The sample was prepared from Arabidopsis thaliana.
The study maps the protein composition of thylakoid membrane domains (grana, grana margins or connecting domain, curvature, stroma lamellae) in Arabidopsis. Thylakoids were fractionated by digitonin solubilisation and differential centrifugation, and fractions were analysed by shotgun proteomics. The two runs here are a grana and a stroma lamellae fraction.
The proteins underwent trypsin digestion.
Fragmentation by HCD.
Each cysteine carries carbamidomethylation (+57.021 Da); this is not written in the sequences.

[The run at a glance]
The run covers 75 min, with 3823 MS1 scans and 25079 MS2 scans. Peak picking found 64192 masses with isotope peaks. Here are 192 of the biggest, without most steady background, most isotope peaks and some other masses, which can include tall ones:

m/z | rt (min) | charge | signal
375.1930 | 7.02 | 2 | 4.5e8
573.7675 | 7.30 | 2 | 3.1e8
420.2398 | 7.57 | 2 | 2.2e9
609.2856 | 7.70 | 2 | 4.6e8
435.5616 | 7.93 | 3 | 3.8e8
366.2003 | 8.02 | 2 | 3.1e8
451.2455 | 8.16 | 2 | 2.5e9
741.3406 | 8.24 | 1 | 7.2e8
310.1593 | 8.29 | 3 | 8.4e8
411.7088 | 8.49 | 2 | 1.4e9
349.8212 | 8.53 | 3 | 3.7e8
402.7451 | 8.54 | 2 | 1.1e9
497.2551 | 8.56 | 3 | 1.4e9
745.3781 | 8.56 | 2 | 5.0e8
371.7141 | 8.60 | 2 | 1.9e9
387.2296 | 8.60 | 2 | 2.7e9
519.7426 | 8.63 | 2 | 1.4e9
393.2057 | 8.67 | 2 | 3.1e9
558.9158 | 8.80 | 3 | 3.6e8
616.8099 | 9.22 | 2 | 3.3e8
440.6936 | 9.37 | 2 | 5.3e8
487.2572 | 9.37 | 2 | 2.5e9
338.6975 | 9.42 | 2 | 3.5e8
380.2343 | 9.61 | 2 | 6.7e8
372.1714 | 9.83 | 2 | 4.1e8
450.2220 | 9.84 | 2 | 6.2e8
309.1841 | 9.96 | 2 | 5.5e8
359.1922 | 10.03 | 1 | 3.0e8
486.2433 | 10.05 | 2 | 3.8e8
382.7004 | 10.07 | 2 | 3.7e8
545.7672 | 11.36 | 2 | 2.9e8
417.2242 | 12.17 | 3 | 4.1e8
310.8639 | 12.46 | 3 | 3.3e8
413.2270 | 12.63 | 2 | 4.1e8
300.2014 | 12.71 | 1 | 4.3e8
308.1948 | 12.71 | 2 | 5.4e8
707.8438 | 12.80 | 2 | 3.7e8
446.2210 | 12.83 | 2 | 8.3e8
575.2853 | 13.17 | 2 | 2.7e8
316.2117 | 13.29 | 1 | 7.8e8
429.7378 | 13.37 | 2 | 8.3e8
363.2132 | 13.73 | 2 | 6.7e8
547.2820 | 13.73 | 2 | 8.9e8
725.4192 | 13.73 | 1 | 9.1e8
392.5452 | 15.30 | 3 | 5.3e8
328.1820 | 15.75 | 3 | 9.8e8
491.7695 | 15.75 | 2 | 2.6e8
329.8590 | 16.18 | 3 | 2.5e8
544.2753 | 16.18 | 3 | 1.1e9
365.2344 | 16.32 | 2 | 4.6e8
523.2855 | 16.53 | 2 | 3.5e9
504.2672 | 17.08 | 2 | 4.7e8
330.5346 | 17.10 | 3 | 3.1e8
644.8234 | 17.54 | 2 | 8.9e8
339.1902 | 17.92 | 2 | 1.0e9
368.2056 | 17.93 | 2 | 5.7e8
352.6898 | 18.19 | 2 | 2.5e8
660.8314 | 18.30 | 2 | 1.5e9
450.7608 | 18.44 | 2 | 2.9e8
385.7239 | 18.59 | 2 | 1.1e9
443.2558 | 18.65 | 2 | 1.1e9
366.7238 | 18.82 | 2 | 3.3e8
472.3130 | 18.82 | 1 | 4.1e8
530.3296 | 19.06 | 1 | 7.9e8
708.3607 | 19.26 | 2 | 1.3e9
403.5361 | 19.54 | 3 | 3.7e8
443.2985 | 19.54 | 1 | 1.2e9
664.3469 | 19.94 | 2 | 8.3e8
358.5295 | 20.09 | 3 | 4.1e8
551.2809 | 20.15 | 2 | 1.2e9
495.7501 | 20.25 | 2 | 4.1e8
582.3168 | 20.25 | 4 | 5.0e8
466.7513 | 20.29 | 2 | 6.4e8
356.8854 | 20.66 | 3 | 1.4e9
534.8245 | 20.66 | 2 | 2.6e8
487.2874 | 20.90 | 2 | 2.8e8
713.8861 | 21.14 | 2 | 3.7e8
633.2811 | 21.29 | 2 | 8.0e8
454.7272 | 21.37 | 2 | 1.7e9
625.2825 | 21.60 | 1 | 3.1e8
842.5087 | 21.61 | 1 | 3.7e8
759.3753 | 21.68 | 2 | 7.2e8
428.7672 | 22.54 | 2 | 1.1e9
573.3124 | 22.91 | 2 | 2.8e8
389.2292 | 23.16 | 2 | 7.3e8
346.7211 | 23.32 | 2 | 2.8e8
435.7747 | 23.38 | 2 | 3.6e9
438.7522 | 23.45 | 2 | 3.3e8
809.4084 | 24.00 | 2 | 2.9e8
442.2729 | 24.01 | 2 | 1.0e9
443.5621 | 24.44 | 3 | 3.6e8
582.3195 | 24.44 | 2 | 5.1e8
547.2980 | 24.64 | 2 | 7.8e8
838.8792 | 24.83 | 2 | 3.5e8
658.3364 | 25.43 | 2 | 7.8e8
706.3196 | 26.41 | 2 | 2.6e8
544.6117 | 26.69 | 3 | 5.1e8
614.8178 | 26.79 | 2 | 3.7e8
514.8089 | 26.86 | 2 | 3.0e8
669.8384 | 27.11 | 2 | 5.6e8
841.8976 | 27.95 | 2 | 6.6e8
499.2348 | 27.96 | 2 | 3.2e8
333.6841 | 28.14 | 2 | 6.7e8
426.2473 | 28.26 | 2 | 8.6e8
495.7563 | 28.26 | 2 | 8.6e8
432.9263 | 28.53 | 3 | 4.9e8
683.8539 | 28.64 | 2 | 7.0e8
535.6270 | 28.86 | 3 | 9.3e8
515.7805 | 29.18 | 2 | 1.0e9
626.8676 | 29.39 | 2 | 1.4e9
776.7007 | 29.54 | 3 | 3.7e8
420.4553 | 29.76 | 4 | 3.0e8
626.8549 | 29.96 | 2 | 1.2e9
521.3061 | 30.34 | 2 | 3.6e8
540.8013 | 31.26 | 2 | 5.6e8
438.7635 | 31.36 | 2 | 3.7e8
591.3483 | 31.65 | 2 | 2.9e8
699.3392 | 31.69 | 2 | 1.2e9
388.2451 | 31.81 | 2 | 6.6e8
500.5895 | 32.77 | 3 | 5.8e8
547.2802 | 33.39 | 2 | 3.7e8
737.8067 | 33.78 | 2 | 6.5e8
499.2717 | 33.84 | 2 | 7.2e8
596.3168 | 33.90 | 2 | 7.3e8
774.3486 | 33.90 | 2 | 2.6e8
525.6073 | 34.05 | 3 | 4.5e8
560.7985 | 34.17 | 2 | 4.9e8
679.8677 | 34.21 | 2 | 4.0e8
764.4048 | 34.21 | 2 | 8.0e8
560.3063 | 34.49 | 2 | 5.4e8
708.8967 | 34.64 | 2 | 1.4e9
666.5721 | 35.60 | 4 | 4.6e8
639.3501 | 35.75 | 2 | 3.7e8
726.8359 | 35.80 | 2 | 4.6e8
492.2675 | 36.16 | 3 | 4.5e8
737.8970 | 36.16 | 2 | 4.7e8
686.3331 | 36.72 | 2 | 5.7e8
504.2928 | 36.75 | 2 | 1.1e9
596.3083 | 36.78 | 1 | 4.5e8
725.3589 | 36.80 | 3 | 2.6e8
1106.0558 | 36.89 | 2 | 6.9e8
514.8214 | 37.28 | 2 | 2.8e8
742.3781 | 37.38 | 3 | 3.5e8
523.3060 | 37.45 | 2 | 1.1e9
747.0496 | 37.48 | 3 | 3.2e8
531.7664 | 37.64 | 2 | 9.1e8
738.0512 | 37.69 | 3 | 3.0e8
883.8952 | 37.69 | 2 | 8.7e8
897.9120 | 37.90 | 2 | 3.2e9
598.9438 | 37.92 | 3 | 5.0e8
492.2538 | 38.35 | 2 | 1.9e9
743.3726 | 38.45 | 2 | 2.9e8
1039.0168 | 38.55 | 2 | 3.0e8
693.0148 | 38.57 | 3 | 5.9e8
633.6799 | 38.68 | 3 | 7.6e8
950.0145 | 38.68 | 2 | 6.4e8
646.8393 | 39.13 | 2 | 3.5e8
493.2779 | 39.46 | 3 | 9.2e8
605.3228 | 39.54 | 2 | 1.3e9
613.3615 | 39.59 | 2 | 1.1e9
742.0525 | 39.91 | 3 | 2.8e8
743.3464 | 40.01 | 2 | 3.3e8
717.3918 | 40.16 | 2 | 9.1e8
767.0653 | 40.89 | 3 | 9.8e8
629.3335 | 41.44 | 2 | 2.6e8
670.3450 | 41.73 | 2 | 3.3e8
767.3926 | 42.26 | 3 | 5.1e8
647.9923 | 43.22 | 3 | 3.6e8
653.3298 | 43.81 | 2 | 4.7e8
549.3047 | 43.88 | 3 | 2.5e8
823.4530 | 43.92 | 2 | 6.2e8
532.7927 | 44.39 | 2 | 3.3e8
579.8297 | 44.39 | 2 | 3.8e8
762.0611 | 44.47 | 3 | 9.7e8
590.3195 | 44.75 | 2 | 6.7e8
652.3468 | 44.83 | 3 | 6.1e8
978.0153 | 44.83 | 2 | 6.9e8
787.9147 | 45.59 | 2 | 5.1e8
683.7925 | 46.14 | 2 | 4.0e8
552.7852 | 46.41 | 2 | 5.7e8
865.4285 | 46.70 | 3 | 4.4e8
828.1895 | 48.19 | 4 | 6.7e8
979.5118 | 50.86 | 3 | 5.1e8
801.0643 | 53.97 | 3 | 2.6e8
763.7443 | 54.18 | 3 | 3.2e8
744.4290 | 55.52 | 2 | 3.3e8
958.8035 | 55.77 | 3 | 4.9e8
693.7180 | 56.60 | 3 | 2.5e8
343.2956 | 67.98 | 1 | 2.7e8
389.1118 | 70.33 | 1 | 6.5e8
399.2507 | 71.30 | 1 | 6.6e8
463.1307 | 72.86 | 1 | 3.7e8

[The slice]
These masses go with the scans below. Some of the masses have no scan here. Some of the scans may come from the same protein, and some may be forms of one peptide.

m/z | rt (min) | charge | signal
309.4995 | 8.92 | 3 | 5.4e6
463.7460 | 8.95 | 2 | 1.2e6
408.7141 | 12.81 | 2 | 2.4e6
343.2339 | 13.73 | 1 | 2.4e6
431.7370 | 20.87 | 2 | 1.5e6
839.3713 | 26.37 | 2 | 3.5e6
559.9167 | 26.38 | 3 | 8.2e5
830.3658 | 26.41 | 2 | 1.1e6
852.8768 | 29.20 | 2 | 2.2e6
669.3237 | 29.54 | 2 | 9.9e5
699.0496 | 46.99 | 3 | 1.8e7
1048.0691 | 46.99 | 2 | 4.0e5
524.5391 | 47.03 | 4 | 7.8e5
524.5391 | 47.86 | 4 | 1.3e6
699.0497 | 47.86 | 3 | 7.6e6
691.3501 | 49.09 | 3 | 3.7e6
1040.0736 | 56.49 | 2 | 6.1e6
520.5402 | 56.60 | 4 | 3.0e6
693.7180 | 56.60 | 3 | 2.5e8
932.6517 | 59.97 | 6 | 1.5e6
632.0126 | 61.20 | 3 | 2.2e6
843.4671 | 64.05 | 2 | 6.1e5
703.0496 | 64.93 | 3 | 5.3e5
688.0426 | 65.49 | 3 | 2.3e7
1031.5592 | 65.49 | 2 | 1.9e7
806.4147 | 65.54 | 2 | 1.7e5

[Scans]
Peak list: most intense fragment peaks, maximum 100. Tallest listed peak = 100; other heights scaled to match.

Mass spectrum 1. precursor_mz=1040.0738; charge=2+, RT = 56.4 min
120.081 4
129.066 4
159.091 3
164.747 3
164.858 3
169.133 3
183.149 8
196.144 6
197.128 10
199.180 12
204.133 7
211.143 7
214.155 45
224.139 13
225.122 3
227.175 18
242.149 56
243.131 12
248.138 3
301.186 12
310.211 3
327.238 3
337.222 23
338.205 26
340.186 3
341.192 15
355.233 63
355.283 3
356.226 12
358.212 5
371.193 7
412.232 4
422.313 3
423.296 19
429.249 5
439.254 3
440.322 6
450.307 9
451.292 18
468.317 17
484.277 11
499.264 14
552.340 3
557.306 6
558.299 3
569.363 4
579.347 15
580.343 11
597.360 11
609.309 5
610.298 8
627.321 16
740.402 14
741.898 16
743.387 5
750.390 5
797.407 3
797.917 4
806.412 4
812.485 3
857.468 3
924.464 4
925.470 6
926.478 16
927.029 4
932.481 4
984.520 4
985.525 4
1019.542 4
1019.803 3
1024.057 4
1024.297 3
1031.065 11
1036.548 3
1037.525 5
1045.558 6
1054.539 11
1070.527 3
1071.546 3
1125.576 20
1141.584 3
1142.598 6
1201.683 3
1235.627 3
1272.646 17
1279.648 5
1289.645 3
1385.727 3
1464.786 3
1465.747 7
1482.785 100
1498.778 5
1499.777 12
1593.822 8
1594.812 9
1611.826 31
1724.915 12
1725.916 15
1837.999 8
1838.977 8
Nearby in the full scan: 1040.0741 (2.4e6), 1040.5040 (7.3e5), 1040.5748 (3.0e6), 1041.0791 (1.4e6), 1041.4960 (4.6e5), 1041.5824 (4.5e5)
Fragment matches: y2+ 204.133; y3+ 341.192; y4+ 412.232; y5+ 499.264; y6+ 627.321; y7+ 740.402; y8+ 926.478; y9+ 1054.539; y10+ 1125.576; y11+ 1272.646; y12+ 1385.727; y13+ 1482.785; y13++ 741.898; y14+ 1611.826; y14++ 806.412; y15+ 1724.915; y16+ 1837.999; b2+ 242.149; b3+ 355.233; b4+ 468.317; b5+ 597.360; y6-H2O+ 609.309; y6-NH3+ 610.298; y9-NH3+ 1037.525; y13-H2O+ 1464.786; y13-NH3+ 1465.747; y14-H2O+ 1593.822; y14-NH3+ 1594.812; y14-H2O++ 797.407; b2-H2O+ 224.139; b2-NH3+ 225.122; b3-H2O+ 337.222; b3-NH3+ 338.205; b4-H2O+ 450.307; b4-NH3+ 451.292; b5-H2O+ 579.347; a2+ 214.155; a3+ 327.238; a4+ 440.322; a5+ 569.363; p-H2O++ 1031.065; internal-PI-CO 183.149; internal-IL-CO 199.180; internal-PI 211.143; internal-IL 227.175; internal-IEP 340.186; internal-PIF 358.212; internal-PIFA 429.249; internal-PIFAQ 557.306; internal-PIFAQW 743.387; immonium F 120.081; immonium W 159.091; y15+ iso1 1725.916
Best candidate: QILIEPIFAQWIQSAHGK
Conf.: secure
Protein: Photosystem I P700 chlorophyll a apoprotein A2 (psaB, P56767)

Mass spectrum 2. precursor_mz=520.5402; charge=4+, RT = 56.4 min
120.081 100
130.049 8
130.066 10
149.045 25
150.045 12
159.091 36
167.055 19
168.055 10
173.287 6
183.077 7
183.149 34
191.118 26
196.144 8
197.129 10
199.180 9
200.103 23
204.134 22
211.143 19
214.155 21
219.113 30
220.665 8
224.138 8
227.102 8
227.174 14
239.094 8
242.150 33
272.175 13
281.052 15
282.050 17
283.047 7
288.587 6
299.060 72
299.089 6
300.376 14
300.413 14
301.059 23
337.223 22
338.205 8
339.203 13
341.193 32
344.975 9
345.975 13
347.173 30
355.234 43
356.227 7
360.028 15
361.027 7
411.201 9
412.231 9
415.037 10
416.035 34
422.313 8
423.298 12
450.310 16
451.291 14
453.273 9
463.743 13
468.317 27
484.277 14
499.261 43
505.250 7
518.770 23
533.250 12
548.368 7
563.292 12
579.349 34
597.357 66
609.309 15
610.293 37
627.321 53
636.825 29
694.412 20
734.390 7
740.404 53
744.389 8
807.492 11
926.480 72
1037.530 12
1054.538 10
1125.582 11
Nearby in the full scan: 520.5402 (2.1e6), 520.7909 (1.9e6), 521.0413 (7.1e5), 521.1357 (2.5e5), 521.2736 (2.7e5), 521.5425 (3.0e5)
The same neutral mass as scan 1, at another charge and at about the same time. The peaks in common include that scan's y3+, y4+, y5+, y6+, y7+, y8+, y9+ and y10+.
Fragment matches: y2+ 204.134; y3+ 341.193; y4+ 412.231; y5+ 499.261; y6+ 627.321; y7+ 740.404; y8+ 926.480; y8++ 463.743; y9+ 1054.538; y10+ 1125.582; y10++ 563.292; y11++ 636.825; b2+ 242.150; b3+ 355.234; b4+ 468.317; b5+ 597.357; b6+ 694.412; b7+ 807.492; y6-H2O+ 609.309; y6-NH3+ 610.293; y9-H2O++ 518.770; b2-H2O+ 224.138; b3-H2O+ 337.223; b3-NH3+ 338.205; b4-H2O+ 450.310; b4-NH3+ 451.291; b5-H2O+ 579.349; a2+ 214.155; internal-PI-CO 183.149; internal-FA-CO 191.118; internal-IL-CO 199.180; internal-AQ 200.103; internal-PI 211.143; internal-FA 219.113; internal-EP 227.102; internal-IL 227.174; internal-FAQ 347.173; internal-LIEP 453.273; internal-FAQW 533.250; immonium F 120.081; immonium W 159.091
Best candidate: QILIEPIFAQWIQSAHGK
Conf.: secure
Protein: Photosystem I P700 chlorophyll a apoprotein A2 (psaB, P56767)

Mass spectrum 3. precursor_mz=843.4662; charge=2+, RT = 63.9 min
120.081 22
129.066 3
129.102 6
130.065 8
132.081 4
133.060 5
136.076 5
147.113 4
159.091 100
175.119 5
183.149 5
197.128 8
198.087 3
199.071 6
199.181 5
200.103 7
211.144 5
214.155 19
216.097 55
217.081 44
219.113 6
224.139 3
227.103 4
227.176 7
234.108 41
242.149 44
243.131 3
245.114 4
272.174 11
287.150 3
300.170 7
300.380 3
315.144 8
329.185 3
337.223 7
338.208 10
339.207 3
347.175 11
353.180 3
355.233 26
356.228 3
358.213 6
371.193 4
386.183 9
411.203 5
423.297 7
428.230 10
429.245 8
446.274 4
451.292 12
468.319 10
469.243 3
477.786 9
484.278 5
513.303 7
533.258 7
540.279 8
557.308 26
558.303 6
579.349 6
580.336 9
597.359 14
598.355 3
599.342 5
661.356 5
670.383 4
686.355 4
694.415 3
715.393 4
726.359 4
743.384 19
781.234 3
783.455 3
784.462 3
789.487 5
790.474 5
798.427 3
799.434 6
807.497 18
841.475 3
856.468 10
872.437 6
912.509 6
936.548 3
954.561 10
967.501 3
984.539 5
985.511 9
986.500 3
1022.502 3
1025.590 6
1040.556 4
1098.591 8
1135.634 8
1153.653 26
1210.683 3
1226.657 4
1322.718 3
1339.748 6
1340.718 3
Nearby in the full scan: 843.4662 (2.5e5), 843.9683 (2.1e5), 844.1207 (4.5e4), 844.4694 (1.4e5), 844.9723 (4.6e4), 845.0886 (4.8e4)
Compared with scan 2, this peptide measures about 393.21 Da lighter. Recurring here: scan 2's b2+, b3+, b4+, b5+, b6+ and b7+. Shifted by that mass: that scan's y6+ to 234.108 (y2+ here).
Fragment matches: y2+ 234.108; b2+ 242.149; b3+ 355.233; b4+ 468.319; b5+ 597.359; b6+ 694.415; b7+ 807.497; b8+ 954.561; b9+ 1025.590; b10+ 1153.653; b11+ 1339.748; y2-H2O+ 216.097; y2-NH3+ 217.081; y3-H2O+ 329.185; b2-H2O+ 224.139; b3-H2O+ 337.223; b3-NH3+ 338.208; b4-NH3+ 451.292; b5-H2O+ 579.349; b5-NH3+ 580.336; b7-H2O+ 789.487; b7-NH3+ 790.474; b8-H2O+ 936.548; b10-H2O+ 1135.634; b11-NH3+ 1322.718; a2+ 214.155; internal-PI-CO 183.149; internal-IL-CO 199.181; internal-AQ 200.103; internal-PI 211.144; internal-FA 219.113; internal-EP 227.103; internal-IL 227.176; internal-IE 243.131; internal-WI-CO 272.174; internal-QW-CO 287.150; internal-WI 300.170; internal-QW 315.144; internal-PIF 358.213; internal-AQW 386.183; internal-QWI 428.230; internal-PIFAQ 557.308; internal-PIFAQW 743.384; immonium F 120.081; immonium W 159.091
Best candidate: QILIEPIFAQWIQS
Conf.: secure
Protein: Photosystem I P700 chlorophyll a apoprotein A2 (psaB, P56767)

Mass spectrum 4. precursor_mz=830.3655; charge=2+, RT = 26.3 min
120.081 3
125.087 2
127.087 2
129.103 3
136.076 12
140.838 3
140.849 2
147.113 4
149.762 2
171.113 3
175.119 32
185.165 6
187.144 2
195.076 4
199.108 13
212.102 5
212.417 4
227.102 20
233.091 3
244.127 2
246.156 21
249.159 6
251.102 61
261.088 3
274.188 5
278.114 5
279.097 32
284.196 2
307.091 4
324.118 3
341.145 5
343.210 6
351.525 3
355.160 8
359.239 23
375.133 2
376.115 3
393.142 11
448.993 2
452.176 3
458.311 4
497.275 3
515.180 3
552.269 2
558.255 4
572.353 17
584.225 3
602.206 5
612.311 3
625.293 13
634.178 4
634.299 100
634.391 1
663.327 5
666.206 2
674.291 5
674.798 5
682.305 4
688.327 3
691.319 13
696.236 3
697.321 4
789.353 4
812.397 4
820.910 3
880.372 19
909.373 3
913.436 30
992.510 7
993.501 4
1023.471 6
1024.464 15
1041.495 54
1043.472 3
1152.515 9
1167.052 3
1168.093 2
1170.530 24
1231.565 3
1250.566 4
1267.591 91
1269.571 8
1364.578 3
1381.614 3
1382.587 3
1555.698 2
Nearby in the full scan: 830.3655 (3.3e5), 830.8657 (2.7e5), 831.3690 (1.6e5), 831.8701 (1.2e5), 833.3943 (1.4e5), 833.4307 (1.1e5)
Fragment matches: y1+ 175.119; y2+ 246.156; y3+ 359.239; y4+ 458.311; y5+ 572.353; y8+ 913.436; y9+ 1041.495; y10+ 1170.530; y11+ 1267.591; y11++ 634.299; y12++ 691.319; b2+ 279.097; b3+ 393.142; y9-NH3+ 1024.464; y11-NH3+ 1250.566; y11-H2O++ 625.293; b2-H2O+ 261.088; b3-H2O+ 375.133; b3-NH3+ 376.115; b5-NH3+ 602.206; a2+ 251.102; internal-PE-CO 199.108; internal-NP 212.102; internal-PE 227.102; internal-YN 278.114; internal-VLA 284.196; internal-NPE 341.145; internal-PEQ 355.160; internal-PEQN[Ammonia-loss] 452.176; immonium Y 136.076
Best candidate: DYNPEQN[Ammonia-loss]EDNVLAR
Conf.: favoured
Protein: Photosystem I P700 chlorophyll a apoprotein A2 (psaB, P56767), if the peptide is right

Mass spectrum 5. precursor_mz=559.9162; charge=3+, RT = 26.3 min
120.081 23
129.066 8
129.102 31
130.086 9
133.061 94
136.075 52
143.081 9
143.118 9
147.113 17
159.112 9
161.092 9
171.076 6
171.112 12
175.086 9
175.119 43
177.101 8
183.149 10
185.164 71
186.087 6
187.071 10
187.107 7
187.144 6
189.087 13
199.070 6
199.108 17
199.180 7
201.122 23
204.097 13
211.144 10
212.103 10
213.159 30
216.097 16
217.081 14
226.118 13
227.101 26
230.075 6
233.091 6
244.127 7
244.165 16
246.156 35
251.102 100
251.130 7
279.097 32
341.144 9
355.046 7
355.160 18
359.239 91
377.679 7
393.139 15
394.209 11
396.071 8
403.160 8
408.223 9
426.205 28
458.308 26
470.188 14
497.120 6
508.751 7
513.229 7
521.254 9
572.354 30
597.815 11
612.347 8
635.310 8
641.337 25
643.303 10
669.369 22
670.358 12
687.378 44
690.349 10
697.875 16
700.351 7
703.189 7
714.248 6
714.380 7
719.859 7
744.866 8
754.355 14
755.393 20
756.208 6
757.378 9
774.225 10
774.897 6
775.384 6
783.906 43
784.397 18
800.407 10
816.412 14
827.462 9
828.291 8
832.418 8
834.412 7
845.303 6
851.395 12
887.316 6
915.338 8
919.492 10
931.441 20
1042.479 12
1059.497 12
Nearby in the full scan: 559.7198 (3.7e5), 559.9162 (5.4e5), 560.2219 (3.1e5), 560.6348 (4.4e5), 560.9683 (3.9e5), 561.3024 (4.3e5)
Fragment matches: y1+ 175.119; y2+ 246.156; y3+ 359.239; y4+ 458.308; y5+ 572.354; y6+ 687.378; y7+ 816.412; y8+ 931.441; y9+ 1059.497; y11++ 643.303; b2+ 279.097; b3+ 393.139; y6-H2O+ 669.369; y9-NH3+ 1042.479; y9-H2O++ 521.254; a2+ 251.102; internal-NPE 341.144; internal-PEQ 355.160; internal-PEQN[Deamidated] 470.188; immonium Y 136.075
Best candidate: DYNPEQN[Deamidated]EDNVLAR
Conf.: secure
Protein: Photosystem I P700 chlorophyll a apoprotein A2 (psaB, P56767)

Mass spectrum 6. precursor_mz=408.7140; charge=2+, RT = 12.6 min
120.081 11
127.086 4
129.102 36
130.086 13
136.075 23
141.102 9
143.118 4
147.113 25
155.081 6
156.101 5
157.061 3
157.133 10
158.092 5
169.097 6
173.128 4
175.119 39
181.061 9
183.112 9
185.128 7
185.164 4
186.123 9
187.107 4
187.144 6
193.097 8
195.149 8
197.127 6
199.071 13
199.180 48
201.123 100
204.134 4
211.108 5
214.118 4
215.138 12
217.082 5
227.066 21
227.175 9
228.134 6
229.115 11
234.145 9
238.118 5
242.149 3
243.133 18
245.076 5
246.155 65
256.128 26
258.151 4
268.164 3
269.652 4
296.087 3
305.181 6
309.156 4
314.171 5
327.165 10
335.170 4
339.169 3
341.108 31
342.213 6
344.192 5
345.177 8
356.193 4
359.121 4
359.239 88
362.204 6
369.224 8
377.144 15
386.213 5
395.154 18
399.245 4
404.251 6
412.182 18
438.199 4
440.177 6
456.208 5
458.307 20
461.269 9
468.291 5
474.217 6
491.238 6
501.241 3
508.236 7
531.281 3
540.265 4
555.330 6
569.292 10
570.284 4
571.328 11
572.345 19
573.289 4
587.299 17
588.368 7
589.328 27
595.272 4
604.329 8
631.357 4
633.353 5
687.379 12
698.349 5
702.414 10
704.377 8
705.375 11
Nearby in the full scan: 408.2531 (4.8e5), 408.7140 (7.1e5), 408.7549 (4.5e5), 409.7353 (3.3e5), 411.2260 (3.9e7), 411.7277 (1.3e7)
Relative to scan 5, this peptide measures about 861.31 Da lighter. Shared peaks include that scan's y1+, y2+, y3+, y4+, y5+ and y6+.
Fragment matches: y1+ 175.119; y2+ 246.155; y3+ 359.239; y4+ 458.307; y5+ 572.345; y6+ 687.379; y6++ 344.192; b2+ 245.076; b3+ 359.121; y1-NH3+ 158.092; y3-NH3+ 342.213; b2-H2O+ 227.066; b3-H2O+ 341.108; b4-H2O+ 440.177; a2+ 217.082
Best candidate: EDNVLAR
Conf.: secure
Protein: Photosystem I P700 chlorophyll a apoprotein A2 (psaB, P56767)

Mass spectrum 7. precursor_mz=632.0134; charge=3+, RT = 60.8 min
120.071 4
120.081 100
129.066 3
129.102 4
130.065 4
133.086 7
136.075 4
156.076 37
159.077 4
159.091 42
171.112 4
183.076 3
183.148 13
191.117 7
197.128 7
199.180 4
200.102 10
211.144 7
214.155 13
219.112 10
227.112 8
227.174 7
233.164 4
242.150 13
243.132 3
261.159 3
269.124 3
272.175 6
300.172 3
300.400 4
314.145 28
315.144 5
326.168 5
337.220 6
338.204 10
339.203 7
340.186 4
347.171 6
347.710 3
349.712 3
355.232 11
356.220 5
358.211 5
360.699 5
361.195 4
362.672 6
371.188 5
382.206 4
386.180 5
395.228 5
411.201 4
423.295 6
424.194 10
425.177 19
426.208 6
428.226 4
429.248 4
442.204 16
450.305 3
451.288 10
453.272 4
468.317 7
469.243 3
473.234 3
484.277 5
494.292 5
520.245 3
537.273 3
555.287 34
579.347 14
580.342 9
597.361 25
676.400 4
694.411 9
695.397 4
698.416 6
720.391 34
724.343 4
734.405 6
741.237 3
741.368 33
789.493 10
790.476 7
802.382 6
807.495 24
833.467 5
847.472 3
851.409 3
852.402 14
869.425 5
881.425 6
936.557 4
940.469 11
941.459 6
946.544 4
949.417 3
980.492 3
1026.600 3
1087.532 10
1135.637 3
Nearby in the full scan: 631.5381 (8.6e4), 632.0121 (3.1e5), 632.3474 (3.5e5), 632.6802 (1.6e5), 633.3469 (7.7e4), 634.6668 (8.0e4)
Compared with scan 2, the neutral mass is about 185.11 Da lighter. The peaks in common include that scan's b2+, b3+, b4+, b5+, b6+ and b7+. Shifted by that mass: that scan's y3+ to 156.076 (y1+ here), y4+ to 227.112 (y2+ here), y5+ to 314.145 (y3+ here), y6+ to 442.204 (y4+ here), y7+ to 555.287 (y5+ here).
Fragment matches: y1+ 156.076; y2+ 227.112; y3+ 314.145; y4+ 442.204; y5+ 555.287; y6+ 741.368; y6++ 371.188; y7+ 869.425; y8+ 940.469; y9+ 1087.532; b2+ 242.150; b3+ 355.232; b4+ 468.317; b5+ 597.361; b6+ 694.411; b7+ 807.495; y4-H2O+ 424.194; y4-NH3+ 425.177; y5-H2O+ 537.273; y6-NH3+ 724.343; y6-NH3++ 362.672; y7-H2O+ 851.409; y7-NH3+ 852.402; y7-H2O++ 426.208; b3-H2O+ 337.220; b3-NH3+ 338.204; b4-H2O+ 450.305; b4-NH3+ 451.288; b5-H2O+ 579.347; b6-H2O+ 676.400; b7-H2O+ 789.493; b7-NH3+ 790.476; b8-H2O+ 936.557; a2+ 214.155; internal-SA 159.077; internal-PI-CO 183.148; internal-FA-CO 191.117; internal-IL-CO 199.180; internal-AQ 200.102; internal-PI 211.144; internal-FA 219.112; internal-IL 227.174; internal-IF-CO 233.164; internal-IE 243.132; internal-IF 261.159; internal-WI-CO 272.175; internal-WI 300.172; internal-QW 315.144; internal-IEP 340.186; internal-FAQ 347.171; internal-LIE 356.220; internal-PIF 358.211; internal-AQW 386.180; internal-QWI 428.226; internal-PIFA 429.248; internal-LIEP 453.272; immonium F 120.081; immonium W 159.091
Best candidate: QILIEPIFAQWIQSAH
Conf.: secure
Protein: Photosystem I P700 chlorophyll a apoprotein A2 (psaB, P56767)

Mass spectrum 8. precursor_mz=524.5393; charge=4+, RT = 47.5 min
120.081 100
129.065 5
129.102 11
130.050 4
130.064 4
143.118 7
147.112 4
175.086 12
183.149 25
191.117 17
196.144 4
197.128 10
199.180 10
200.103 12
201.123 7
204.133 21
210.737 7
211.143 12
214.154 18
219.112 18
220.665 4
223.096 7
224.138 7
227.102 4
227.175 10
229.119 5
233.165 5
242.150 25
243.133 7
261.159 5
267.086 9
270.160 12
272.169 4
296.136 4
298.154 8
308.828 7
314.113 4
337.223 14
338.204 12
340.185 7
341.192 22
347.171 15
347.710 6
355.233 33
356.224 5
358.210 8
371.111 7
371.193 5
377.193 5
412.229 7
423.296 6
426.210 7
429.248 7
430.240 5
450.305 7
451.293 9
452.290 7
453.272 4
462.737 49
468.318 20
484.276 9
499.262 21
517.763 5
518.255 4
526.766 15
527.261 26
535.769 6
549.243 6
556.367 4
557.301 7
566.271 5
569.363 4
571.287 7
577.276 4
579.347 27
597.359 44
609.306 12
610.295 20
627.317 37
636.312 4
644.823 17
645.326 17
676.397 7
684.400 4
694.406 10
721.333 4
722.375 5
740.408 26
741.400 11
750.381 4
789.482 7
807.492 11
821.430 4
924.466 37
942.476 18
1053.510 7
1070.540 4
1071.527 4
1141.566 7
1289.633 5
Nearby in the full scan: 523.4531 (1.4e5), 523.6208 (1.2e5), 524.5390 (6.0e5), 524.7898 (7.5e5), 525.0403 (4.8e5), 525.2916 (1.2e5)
Relative to scan 1, this peptide measures about 16.00 Da heavier. Shared peaks include scan 1's b4+, b5+, y2+, y3+, y4+, y5+, y6+ and y7+. Moved by the same mass: scan 1's y8+ to 942.476, y9+ to 1070.540, y10+ to 1141.566.
Fragment matches: y1+ 147.112; y2+ 204.133; y3+ 341.192; y4+ 412.229; y5+ 499.262; y6+ 627.317; y7+ 740.408; y8+ 942.476; y9+ 1070.540; y9++ 535.769; y10+ 1141.566; y10++ 571.287; y11++ 644.823; b2+ 242.150; b3+ 355.233; b4+ 468.318; b5+ 597.359; b6+ 694.406; b7+ 807.492; y1-H2O+ 129.102; y6-H2O+ 609.306; y6-NH3+ 610.295; y8-H2O+ 924.466; y8-H2O++ 462.737; y9-NH3+ 1053.510; y9-H2O++ 526.766; y9-NH3++ 527.261; y11-NH3++ 636.312; b2-H2O+ 224.138; b3-H2O+ 337.223; b3-NH3+ 338.204; b4-H2O+ 450.305; b4-NH3+ 451.293; b5-H2O+ 579.347; b6-H2O+ 676.397; b7-H2O+ 789.482; a2+ 214.154; a5+ 569.363; internal-PI-CO 183.149; internal-FA-CO 191.117; internal-IL-CO 199.180; internal-AQ 200.103; internal-PI 211.143; internal-FA 219.112; internal-EP 227.102; internal-IL 227.175; internal-IF-CO 233.165; internal-IE 243.133; internal-IF 261.159; internal-SAH 296.136; internal-IEP 340.185; internal-FAQ 347.171; internal-PIF 358.210; internal-PIFA 429.248; internal-LIEP 453.272; internal-FAQW[Oxidation] 549.243; immonium F 120.081; y11++ iso1 645.326
Best candidate: QILIEPIFAQW[Oxidation]IQSAHGK
Conf.: probable
Protein: Photosystem I P700 chlorophyll a apoprotein A2 (psaB, P56767)

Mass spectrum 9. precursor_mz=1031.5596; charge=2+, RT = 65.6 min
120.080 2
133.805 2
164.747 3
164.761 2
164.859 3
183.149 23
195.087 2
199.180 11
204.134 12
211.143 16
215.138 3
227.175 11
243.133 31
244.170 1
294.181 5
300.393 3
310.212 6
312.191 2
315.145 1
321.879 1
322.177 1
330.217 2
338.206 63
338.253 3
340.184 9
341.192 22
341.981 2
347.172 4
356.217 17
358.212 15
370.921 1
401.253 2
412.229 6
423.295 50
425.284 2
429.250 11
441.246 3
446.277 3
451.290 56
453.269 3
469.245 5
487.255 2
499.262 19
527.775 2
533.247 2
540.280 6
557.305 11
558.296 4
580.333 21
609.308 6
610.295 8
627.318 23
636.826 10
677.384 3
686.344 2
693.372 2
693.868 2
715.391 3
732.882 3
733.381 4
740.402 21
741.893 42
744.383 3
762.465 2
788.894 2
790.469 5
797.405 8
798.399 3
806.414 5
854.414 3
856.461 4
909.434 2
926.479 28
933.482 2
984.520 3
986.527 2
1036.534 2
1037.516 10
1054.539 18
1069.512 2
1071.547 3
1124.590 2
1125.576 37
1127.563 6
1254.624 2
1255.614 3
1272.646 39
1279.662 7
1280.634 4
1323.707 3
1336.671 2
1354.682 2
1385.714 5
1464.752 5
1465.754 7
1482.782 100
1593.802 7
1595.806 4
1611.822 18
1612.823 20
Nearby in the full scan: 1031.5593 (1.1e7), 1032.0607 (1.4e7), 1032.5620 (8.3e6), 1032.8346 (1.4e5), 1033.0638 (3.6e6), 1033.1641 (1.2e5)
Relative to scan 2, this peptide measures about 17.03 Da lighter. Recurring here: scan 2's y4+, y5+, y6+, y7+, y8+, y9+, y10+ and y11++. Moved by the same mass: that scan's b3+ to 338.206, b4+ to 451.290, b5+ to 580.333, b6+ to 677.384, b7+ to 790.469.
Fragment matches: y2+ 204.134; y3+ 341.192; y4+ 412.229; y5+ 499.262; y6+ 627.318; y7+ 740.402; y8+ 926.479; y9+ 1054.539; y9++ 527.775; y10+ 1125.576; y11+ 1272.646; y11++ 636.826; y12++ 693.372; y13+ 1482.782; y13++ 741.893; y14+ 1611.822; y14++ 806.414; b3+ 338.206; b4+ 451.290; b5+ 580.333; b6+ 677.384; b7+ 790.469; y6-H2O+ 609.308; y6-NH3+ 610.295; y9-H2O+ 1036.534; y9-NH3+ 1037.516; y11-H2O+ 1254.624; y11-NH3+ 1255.614; y13-NH3+ 1465.754; y13-H2O++ 732.882; y13-NH3++ 733.381; y14-H2O+ 1593.802; y14-H2O++ 797.405; a3+ 310.212; a4+ 423.295; internal-PI-CO 183.149; internal-HG 195.087; internal-IL-CO 199.180; internal-PI 211.143; internal-IE-CO 215.138; internal-IL 227.175; internal-IE 243.133; internal-QW 315.145; internal-IEP-H2O 322.177; internal-IEP 340.184; internal-FAQ 347.172; internal-LIE 356.217; internal-PIF 358.212; internal-PIFA 429.250; internal-LIEP 453.269; internal-EPIF 487.255; internal-FAQW 533.247; internal-PIFAQ 557.305; immonium F 120.080; y12++ iso1 693.868; y14+ iso1 1612.823
Best candidate: [Gln->pyro-Glu]-QILIEPIFAQWIQSAHGK
Conf.: secure
Protein: Photosystem I P700 chlorophyll a apoprotein A2 (psaB, P56767)

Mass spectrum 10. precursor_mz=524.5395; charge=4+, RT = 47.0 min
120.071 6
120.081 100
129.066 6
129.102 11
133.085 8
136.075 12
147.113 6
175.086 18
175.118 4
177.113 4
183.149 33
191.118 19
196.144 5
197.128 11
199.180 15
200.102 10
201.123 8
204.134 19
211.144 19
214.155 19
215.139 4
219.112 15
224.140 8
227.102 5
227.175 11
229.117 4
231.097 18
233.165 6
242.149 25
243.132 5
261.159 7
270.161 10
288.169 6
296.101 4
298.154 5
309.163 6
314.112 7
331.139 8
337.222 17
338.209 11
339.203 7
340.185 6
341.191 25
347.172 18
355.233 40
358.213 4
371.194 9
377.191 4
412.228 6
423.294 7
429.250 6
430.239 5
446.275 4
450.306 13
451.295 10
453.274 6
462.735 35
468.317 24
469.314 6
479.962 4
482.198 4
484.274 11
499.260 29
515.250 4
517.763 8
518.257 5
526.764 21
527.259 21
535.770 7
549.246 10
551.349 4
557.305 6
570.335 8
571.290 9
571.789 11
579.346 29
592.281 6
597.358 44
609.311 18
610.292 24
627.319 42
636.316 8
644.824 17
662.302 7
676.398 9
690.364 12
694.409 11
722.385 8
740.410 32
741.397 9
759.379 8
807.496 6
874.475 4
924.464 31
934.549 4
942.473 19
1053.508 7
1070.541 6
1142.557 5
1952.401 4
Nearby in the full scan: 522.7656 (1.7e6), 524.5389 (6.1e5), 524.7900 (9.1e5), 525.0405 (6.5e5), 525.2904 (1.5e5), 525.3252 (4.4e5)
The same precursor as scan 8. Shared peaks include scan 8's y5+, y6+, y7+, y8+, y9+, y9++, y10++ and y11++.
Fragment matches: y1+ 147.113; y2+ 204.134; y3+ 341.191; y4+ 412.228; y5+ 499.260; y6+ 627.319; y7+ 740.410; y8+ 942.473; y9+ 1070.541; y9++ 535.770; y10++ 571.290; y11++ 644.824; b2+ 242.149; b3+ 355.233; b4+ 468.317; b5+ 597.358; b6+ 694.409; b7+ 807.496; y1-H2O+ 129.102; y6-H2O+ 609.311; y6-NH3+ 610.292; y7-H2O+ 722.385; y8-H2O+ 924.464; y8-H2O++ 462.735; y9-NH3+ 1053.508; y9-H2O++ 526.764; y9-NH3++ 527.259; y11-NH3++ 636.316; b2-H2O+ 224.140; b3-H2O+ 337.222; b3-NH3+ 338.209; b4-H2O+ 450.306; b4-NH3+ 451.295; b5-H2O+ 579.346; b6-H2O+ 676.398; a2+ 214.155; internal-PI-CO 183.149; internal-FA-CO 191.118; internal-IL-CO 199.180; internal-AQ 200.102; internal-PI 211.144; internal-IE-CO 215.139; internal-FA 219.112; internal-EP 227.102; internal-IL 227.175; internal-IF-CO 233.165; internal-IE 243.132; internal-IF 261.159; internal-QW[Oxidation] 331.139; internal-IEP 340.185; internal-FAQ 347.172; internal-PIF 358.213; internal-PIFA 429.250; internal-FAQW[Oxidation] 549.246; internal-PIFAQ 557.305; internal-PIFAQW[Oxidation] 759.379; immonium F 120.081; y10++ iso1 571.789
Best candidate: QILIEPIFAQW[Oxidation]IQSAHGK
Conf.: probable
Protein: Photosystem I P700 chlorophyll a apoprotein A2 (psaB, P56767)

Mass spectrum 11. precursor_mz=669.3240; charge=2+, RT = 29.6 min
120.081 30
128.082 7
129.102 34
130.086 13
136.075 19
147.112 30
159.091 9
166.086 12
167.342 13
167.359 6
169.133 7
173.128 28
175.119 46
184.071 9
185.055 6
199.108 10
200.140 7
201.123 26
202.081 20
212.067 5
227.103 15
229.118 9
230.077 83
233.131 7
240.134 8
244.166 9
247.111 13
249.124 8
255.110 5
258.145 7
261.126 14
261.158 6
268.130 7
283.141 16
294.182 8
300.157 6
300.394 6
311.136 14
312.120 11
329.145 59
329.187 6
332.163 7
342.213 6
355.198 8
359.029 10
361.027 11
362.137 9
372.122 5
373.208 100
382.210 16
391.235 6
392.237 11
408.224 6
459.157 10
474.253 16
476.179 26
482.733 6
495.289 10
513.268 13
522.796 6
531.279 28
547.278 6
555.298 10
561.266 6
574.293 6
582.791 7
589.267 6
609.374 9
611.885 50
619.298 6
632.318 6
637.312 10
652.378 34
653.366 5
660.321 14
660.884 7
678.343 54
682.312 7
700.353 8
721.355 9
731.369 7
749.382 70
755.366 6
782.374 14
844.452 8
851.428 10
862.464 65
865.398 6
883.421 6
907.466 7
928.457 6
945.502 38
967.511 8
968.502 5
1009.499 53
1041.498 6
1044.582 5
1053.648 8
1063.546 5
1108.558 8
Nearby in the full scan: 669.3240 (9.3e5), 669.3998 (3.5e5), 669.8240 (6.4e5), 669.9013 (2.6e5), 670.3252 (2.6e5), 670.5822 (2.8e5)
Fragment matches: y1+ 147.112; y3+ 373.208; y4+ 474.253; y5+ 531.279; y6+ 678.343; y7+ 749.382; y8+ 862.464; y9+ 1009.499; y10+ 1108.558; b2+ 230.077; b3+ 329.145; b4+ 476.179; b5+ 589.267; y1-H2O+ 129.102; y1-NH3+ 130.086; y2-H2O+ 258.145; y3-H2O+ 355.198; y5-H2O+ 513.268; y7-H2O+ 731.369; y8-H2O+ 844.452; y9-CH4SO+ 945.502; b2-H2O+ 212.067; b3-H2O+ 311.136; b3-NH3+ 312.120; b4-NH3+ 459.157; a2+ 202.081; a5+ 561.266; p-H2O++ 660.321; internal-TP 199.108; internal-PE 227.103; internal-M[Oxidation]L-CO 233.131; internal-VM[Oxidation] 247.111; internal-M[Oxidation]L 261.126; internal-M[Oxidation]LA 332.163; internal-DVM[Oxidation] 362.137; immonium F 120.081
Best candidate: NDVM[Oxidation]LAFGTPEK
Conf.: secure
Protein: Photosystem I P700 chlorophyll a apoprotein A2 (psaB, P56767)

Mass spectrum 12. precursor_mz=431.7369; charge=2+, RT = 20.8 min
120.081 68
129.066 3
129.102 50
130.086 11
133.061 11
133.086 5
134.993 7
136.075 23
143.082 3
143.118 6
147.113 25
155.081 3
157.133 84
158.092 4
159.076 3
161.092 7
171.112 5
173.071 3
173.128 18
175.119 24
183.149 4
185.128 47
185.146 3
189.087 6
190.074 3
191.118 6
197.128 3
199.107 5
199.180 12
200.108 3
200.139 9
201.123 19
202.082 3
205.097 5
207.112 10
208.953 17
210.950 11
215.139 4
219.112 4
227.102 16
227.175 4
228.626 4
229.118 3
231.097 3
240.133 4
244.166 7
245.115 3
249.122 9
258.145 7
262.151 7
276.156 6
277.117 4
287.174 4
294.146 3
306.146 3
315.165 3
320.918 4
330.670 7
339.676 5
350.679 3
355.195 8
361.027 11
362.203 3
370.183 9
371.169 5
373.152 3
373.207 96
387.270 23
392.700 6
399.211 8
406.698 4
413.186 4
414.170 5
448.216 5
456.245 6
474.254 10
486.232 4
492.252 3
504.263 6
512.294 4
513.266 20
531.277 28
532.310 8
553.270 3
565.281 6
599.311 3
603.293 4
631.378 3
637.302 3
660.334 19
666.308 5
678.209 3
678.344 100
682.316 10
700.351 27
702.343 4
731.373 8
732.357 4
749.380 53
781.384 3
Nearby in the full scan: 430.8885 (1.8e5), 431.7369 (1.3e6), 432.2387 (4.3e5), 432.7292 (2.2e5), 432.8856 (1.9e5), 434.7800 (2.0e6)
Against scan 11, this peptide measures about 475.17 Da lighter. Recurring here: scan 11's y1+, y3+, y4+, y5+, y6+ and y7+.
Fragment matches: y1+ 147.113; y2+ 276.156; y3+ 373.207; y4+ 474.254; y5+ 531.277; y6+ 678.344; y6++ 339.676; y7+ 749.380; b2+ 185.128; y1-H2O+ 129.102; y1-NH3+ 130.086; y2-H2O+ 258.145; y3-H2O+ 355.195; y4-H2O+ 456.245; y4-H2O++ 228.626; y4-NH3++ 229.118; y5-H2O+ 513.266; y6-H2O+ 660.334; y6-H2O++ 330.670; y7-H2O+ 731.373; y7-NH3+ 732.357; a2+ 157.133; internal-GT 159.076; internal-TP-CO 171.112; internal-AF-CO 191.118; internal-TP 199.107; internal-FG 205.097; internal-AF 219.112; internal-PE 227.102; internal-FGT 306.146; immonium F 120.081
Best candidate: LAFGTPEK
Conf.: secure
Protein: Photosystem I P700 chlorophyll a apoprotein A2 (psaB, P56767)

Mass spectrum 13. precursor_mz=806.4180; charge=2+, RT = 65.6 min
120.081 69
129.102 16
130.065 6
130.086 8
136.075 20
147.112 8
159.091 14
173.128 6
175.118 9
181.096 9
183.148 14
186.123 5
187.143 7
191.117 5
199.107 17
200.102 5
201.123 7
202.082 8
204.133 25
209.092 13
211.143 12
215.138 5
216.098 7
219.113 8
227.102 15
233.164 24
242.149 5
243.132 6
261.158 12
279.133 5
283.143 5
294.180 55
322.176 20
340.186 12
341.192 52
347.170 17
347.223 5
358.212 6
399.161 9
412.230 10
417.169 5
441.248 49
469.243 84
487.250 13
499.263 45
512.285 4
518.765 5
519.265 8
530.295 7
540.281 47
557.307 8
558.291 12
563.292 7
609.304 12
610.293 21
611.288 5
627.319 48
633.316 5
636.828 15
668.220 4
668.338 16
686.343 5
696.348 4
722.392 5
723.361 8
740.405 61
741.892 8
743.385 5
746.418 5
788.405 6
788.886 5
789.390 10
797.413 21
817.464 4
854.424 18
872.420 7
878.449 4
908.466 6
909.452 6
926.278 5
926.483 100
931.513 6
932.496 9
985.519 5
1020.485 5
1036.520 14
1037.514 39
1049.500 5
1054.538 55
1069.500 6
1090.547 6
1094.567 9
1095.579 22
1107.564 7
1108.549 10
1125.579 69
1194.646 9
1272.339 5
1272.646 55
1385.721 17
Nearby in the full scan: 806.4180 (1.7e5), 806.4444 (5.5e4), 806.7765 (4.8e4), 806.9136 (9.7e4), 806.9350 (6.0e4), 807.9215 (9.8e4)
Relative to scan 2, the neutral mass is about 467.31 Da lighter. The peaks in common include that scan's y5+, y6+, y7+, y8+, y9+, y10+, y10++ and y11++. Shifted by that mass: scan 2's b6+ to 227.102 (b2+ here), b7+ to 340.186 (b3+ here).
Fragment matches: y1+ 147.112; y2+ 204.133; y3+ 341.192; y4+ 412.230; y5+ 499.263; y6+ 627.319; y7+ 740.405; y8+ 926.483; y9+ 1054.538; y10+ 1125.579; y10++ 563.292; y11+ 1272.646; y11++ 636.828; y12+ 1385.721; y13++ 741.892; b2+ 227.102; b3+ 340.186; b4+ 487.250; b5+ 558.291; b6+ 686.343; b7+ 872.420; b8+ 985.519; y1-H2O+ 129.102; y1-NH3+ 130.086; y2-H2O+ 186.123; y6-H2O+ 609.304; y6-NH3+ 610.293; y7-H2O+ 722.392; y8-H2O+ 908.466; y8-NH3+ 909.452; y9-H2O+ 1036.520; y9-NH3+ 1037.514; y9-H2O++ 518.765; y9-NH3++ 519.265; y10-H2O+ 1107.564; y10-NH3+ 1108.549; b2-H2O+ 209.092; b3-H2O+ 322.176; b4-H2O+ 469.243; b5-H2O+ 540.281; b6-H2O+ 668.338; b7-H2O+ 854.424; b12-NH3++ 696.348; a2+ 199.107; a5+ 530.295; p-H2O++ 797.413; internal-PI-CO 183.148; internal-FA-CO 191.117; internal-AQ 200.102; internal-PI 211.143; internal-QS 216.098; internal-FA 219.113; internal-IF-CO 233.164; internal-IQ 242.149; internal-IF 261.158; internal-FAQ 347.170; internal-PIF 358.212; internal-PIFAQ 557.307; internal-PIFAQW 743.385; immonium F 120.081; immonium W 159.091
Best candidate: EPIFAQWIQSAHGK
Conf.: secure
Protein: Photosystem I P700 chlorophyll a apoprotein A2 (psaB, P56767)

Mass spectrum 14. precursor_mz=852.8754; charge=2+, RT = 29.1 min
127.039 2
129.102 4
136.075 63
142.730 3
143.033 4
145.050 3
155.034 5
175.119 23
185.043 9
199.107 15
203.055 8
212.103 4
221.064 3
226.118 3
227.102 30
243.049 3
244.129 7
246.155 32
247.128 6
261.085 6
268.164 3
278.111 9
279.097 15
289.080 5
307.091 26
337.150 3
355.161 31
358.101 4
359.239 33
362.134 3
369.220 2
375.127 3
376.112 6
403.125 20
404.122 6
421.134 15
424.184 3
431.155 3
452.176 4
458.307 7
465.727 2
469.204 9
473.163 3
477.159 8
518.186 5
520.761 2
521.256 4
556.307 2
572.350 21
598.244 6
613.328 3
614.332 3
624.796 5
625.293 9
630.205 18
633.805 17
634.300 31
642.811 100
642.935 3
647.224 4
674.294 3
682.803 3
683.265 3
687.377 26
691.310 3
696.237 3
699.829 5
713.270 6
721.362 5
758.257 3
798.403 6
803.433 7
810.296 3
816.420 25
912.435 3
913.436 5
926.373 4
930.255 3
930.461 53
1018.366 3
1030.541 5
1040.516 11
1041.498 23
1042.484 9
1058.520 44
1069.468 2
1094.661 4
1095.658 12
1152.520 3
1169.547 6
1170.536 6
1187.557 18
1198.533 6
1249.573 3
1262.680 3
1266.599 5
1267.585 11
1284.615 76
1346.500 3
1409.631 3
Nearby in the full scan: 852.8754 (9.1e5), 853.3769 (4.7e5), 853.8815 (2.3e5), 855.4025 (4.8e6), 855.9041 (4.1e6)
Compared with scan 5, the neutral mass is about 27.01 Da heavier. The peaks in common include scan 5's y1+, y2+, y3+, y4+, y5+, y6+ and y7+.
Fragment matches: y1+ 175.119; y2+ 246.155; y3+ 359.239; y4+ 458.307; y5+ 572.350; y6+ 687.377; y7+ 816.420; y8+ 930.461; y9+ 1058.520; y10+ 1187.557; y11+ 1284.615; y11++ 642.811; y12++ 699.829; b2+ 307.091; b3+ 421.134; b4+ 518.186; b5+ 647.224; b8+ 1018.366; b11+ 1346.500; y7-H2O+ 798.403; y8-NH3+ 913.436; y9-H2O+ 1040.516; y9-NH3+ 1041.498; y9-H2O++ 520.761; y10-H2O+ 1169.547; y10-NH3+ 1170.536; y11-H2O+ 1266.599; y11-NH3+ 1267.585; y11-H2O++ 633.805; y11-NH3++ 634.300; b2-H2O+ 289.080; b3-H2O+ 403.125; b5-NH3+ 630.205; b6-NH3+ 758.257; a2+ 279.097; internal-PE-CO 199.107; internal-NP 212.103; internal-PE 227.102; internal-YN 278.111; internal-PEQ-H2O 337.150; internal-PEQ 355.161; internal-NPEQ 469.204; internal-NEDN 473.163; internal-PEQNE 598.244; internal-PEQNED 713.270; immonium Y 136.075
Best candidate: [Formyl]-DYNPEQNEDNVLAR
Conf.: favoured
Protein: Photosystem I P700 chlorophyll a apoprotein A2 (psaB, P56767), if the peptide is right

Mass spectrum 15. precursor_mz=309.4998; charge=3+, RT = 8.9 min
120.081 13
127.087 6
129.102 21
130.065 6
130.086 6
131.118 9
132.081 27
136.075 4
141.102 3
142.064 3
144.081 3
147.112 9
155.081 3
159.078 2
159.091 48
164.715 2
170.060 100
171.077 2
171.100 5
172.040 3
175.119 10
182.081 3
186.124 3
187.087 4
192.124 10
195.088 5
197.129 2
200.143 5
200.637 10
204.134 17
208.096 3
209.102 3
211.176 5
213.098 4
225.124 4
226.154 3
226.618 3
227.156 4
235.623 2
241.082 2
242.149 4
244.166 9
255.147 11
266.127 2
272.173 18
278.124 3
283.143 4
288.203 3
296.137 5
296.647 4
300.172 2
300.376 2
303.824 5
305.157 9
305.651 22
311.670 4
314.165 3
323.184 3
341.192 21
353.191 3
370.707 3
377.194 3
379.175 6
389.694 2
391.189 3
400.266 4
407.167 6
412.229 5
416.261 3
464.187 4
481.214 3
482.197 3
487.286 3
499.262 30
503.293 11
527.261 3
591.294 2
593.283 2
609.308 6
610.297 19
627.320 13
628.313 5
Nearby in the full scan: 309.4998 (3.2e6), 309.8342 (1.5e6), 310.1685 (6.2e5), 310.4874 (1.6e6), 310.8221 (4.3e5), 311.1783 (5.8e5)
Compared with scan 13, this peptide measures about 685.34 Da lighter. Recurring here: scan 13's y1+, y2+, y3+, y4+, y5+ and y6+. Moved by the same mass: that scan's b8+ to 300.172 (b2+ here).
Fragment matches: y1+ 147.112; y2+ 204.134; y3+ 341.192; y3++ 171.100; y4+ 412.229; y5+ 499.262; y6+ 627.320; y6++ 314.165; y7++ 370.707; b2+ 300.172; y1-H2O+ 129.102; y1-NH3+ 130.086; y2-H2O+ 186.124; y3-H2O+ 323.184; y6-H2O+ 609.308; y6-NH3+ 610.297; y6-H2O++ 305.157; y6-NH3++ 305.651; a2+ 272.173; p-NH3+++ 303.824; internal-SAH-H2O 278.124; internal-SAH 296.137; immonium W 159.091
Best candidate: WIQSAHGK
Conf.: secure
Protein: Photosystem I P700 chlorophyll a apoprotein A2 (psaB, P56767)

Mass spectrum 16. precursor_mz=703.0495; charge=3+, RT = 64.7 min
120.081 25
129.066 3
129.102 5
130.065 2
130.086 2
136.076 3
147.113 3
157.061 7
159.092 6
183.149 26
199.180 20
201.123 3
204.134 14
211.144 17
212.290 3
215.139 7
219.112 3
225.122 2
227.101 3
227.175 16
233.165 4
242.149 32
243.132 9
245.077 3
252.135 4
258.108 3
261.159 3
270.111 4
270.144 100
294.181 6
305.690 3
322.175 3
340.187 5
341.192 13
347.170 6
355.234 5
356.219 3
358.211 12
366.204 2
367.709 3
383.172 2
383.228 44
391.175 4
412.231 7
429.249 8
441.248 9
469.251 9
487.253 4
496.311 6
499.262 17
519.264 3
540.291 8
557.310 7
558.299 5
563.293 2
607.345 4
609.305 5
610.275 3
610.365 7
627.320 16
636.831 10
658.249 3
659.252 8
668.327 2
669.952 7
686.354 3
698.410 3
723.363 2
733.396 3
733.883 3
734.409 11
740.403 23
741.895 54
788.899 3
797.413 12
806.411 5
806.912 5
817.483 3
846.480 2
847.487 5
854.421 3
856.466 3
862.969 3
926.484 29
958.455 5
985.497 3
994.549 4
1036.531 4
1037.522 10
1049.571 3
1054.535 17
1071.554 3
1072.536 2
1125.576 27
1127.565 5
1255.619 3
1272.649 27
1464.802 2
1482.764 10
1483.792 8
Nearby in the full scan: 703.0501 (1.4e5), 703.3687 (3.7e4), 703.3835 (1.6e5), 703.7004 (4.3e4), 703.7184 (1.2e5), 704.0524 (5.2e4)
Compared with scan 1, this peptide measures about 27.99 Da heavier. The peaks in common include that scan's y6+, y7+, y8+, y9+, y10+, y11+, y13++ and y14++. Shifted by that mass: scan 1's b2+ to 270.144, b3+ to 383.228, b4+ to 496.311.
Fragment matches: y1+ 147.113; y2+ 204.134; y3+ 341.192; y4+ 412.231; y5+ 499.262; y6+ 627.320; y7+ 740.403; y8+ 926.484; y9+ 1054.535; y10+ 1125.576; y10++ 563.293; y11+ 1272.649; y11++ 636.831; y13++ 741.895; y14++ 806.411; b1+ 157.061; b2+ 270.144; b3+ 383.228; b4+ 496.311; y1-H2O+ 129.102; y1-NH3+ 130.086; y6-H2O+ 609.305; y9-H2O+ 1036.531; y9-NH3+ 1037.522; y9-NH3++ 519.264; y11-NH3+ 1255.619; y14-H2O++ 797.413; b2-H2O+ 252.135; b3-NH3+ 366.204; b5-H2O+ 607.345; b7-H2O+ 817.483; a1+ 129.066; a2+ 242.149; a3+ 355.234; internal-PI-CO 183.149; internal-IL-CO 199.180; internal-PI 211.144; internal-IE-CO 215.139; internal-FA 219.112; internal-IE-H2O 225.122; internal-EP 227.101; internal-IL 227.175; internal-IF-CO 233.165; internal-IE 243.132; internal-IF 261.159; internal-IEP-H2O 322.175; internal-IEP 340.187; internal-FAQ 347.170; internal-LIE 356.219; internal-PIF 358.211; internal-PIFA 429.249; internal-EPIF 487.253; internal-PIFAQ 557.310; immonium F 120.081; immonium W 159.092; y14++ iso1 806.912
Best candidate: [Formyl]-QILIEPIFAQWIQSAHGK
Conf.: probable
Protein: Photosystem I P700 chlorophyll a apoprotein A2 (psaB, P56767)

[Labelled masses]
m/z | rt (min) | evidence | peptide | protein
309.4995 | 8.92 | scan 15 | WIQSAHGK | psaB
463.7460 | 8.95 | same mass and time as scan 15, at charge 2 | WIQSAHGK | psaB
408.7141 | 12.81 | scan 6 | EDNVLAR | psaB
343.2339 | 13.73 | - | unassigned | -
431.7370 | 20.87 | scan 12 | LAFGTPEK | psaB
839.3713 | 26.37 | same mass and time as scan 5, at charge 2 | DYNPEQN[Deamidated]EDNVLAR | psaB
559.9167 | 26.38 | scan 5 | DYNPEQN[Deamidated]EDNVLAR | psaB
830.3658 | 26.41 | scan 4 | DYNPEQN[Ammonia-loss]EDNVLAR (uncertain) | psaB, if the peptide is right
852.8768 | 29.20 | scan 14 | [Formyl]-DYNPEQNEDNVLAR (uncertain) | psaB, if the peptide is right
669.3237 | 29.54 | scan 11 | NDVM[Oxidation]LAFGTPEK | psaB
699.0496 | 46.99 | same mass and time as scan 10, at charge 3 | QILIEPIFAQW[Oxidation]IQSAHGK | psaB
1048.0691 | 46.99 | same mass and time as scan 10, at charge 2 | QILIEPIFAQW[Oxidation]IQSAHGK | psaB
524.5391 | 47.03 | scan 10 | QILIEPIFAQW[Oxidation]IQSAHGK | psaB
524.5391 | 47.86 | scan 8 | QILIEPIFAQW[Oxidation]IQSAHGK | psaB
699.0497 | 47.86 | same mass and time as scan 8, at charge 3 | QILIEPIFAQW[Oxidation]IQSAHGK | psaB
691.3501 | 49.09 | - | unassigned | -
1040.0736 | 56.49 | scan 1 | QILIEPIFAQWIQSAHGK | psaB
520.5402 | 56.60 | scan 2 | QILIEPIFAQWIQSAHGK | psaB
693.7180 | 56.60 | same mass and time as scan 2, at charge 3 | QILIEPIFAQWIQSAHGK | psaB
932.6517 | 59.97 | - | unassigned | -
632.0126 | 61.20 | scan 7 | QILIEPIFAQWIQSAH | psaB
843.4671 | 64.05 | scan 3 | QILIEPIFAQWIQS | psaB
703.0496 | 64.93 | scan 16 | [Formyl]-QILIEPIFAQWIQSAHGK | psaB
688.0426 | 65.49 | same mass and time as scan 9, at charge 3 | [Gln->pyro-Glu]-QILIEPIFAQWIQSAHGK | psaB
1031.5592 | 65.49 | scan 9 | [Gln->pyro-Glu]-QILIEPIFAQWIQSAHGK | psaB
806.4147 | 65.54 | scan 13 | EPIFAQWIQSAHGK | psaB

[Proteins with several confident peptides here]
- Scans 1, 2, 3, 5, 6, 7, 8, 9, 10, 11, 12, 13, 15 and 16: 9 peptides of Photosystem I P700 chlorophyll a apoprotein A2 (psaB, P56767). These scans cover residues 397-410 and 440-469 of its 734 residues. Scans 4 and 14 may belong here too.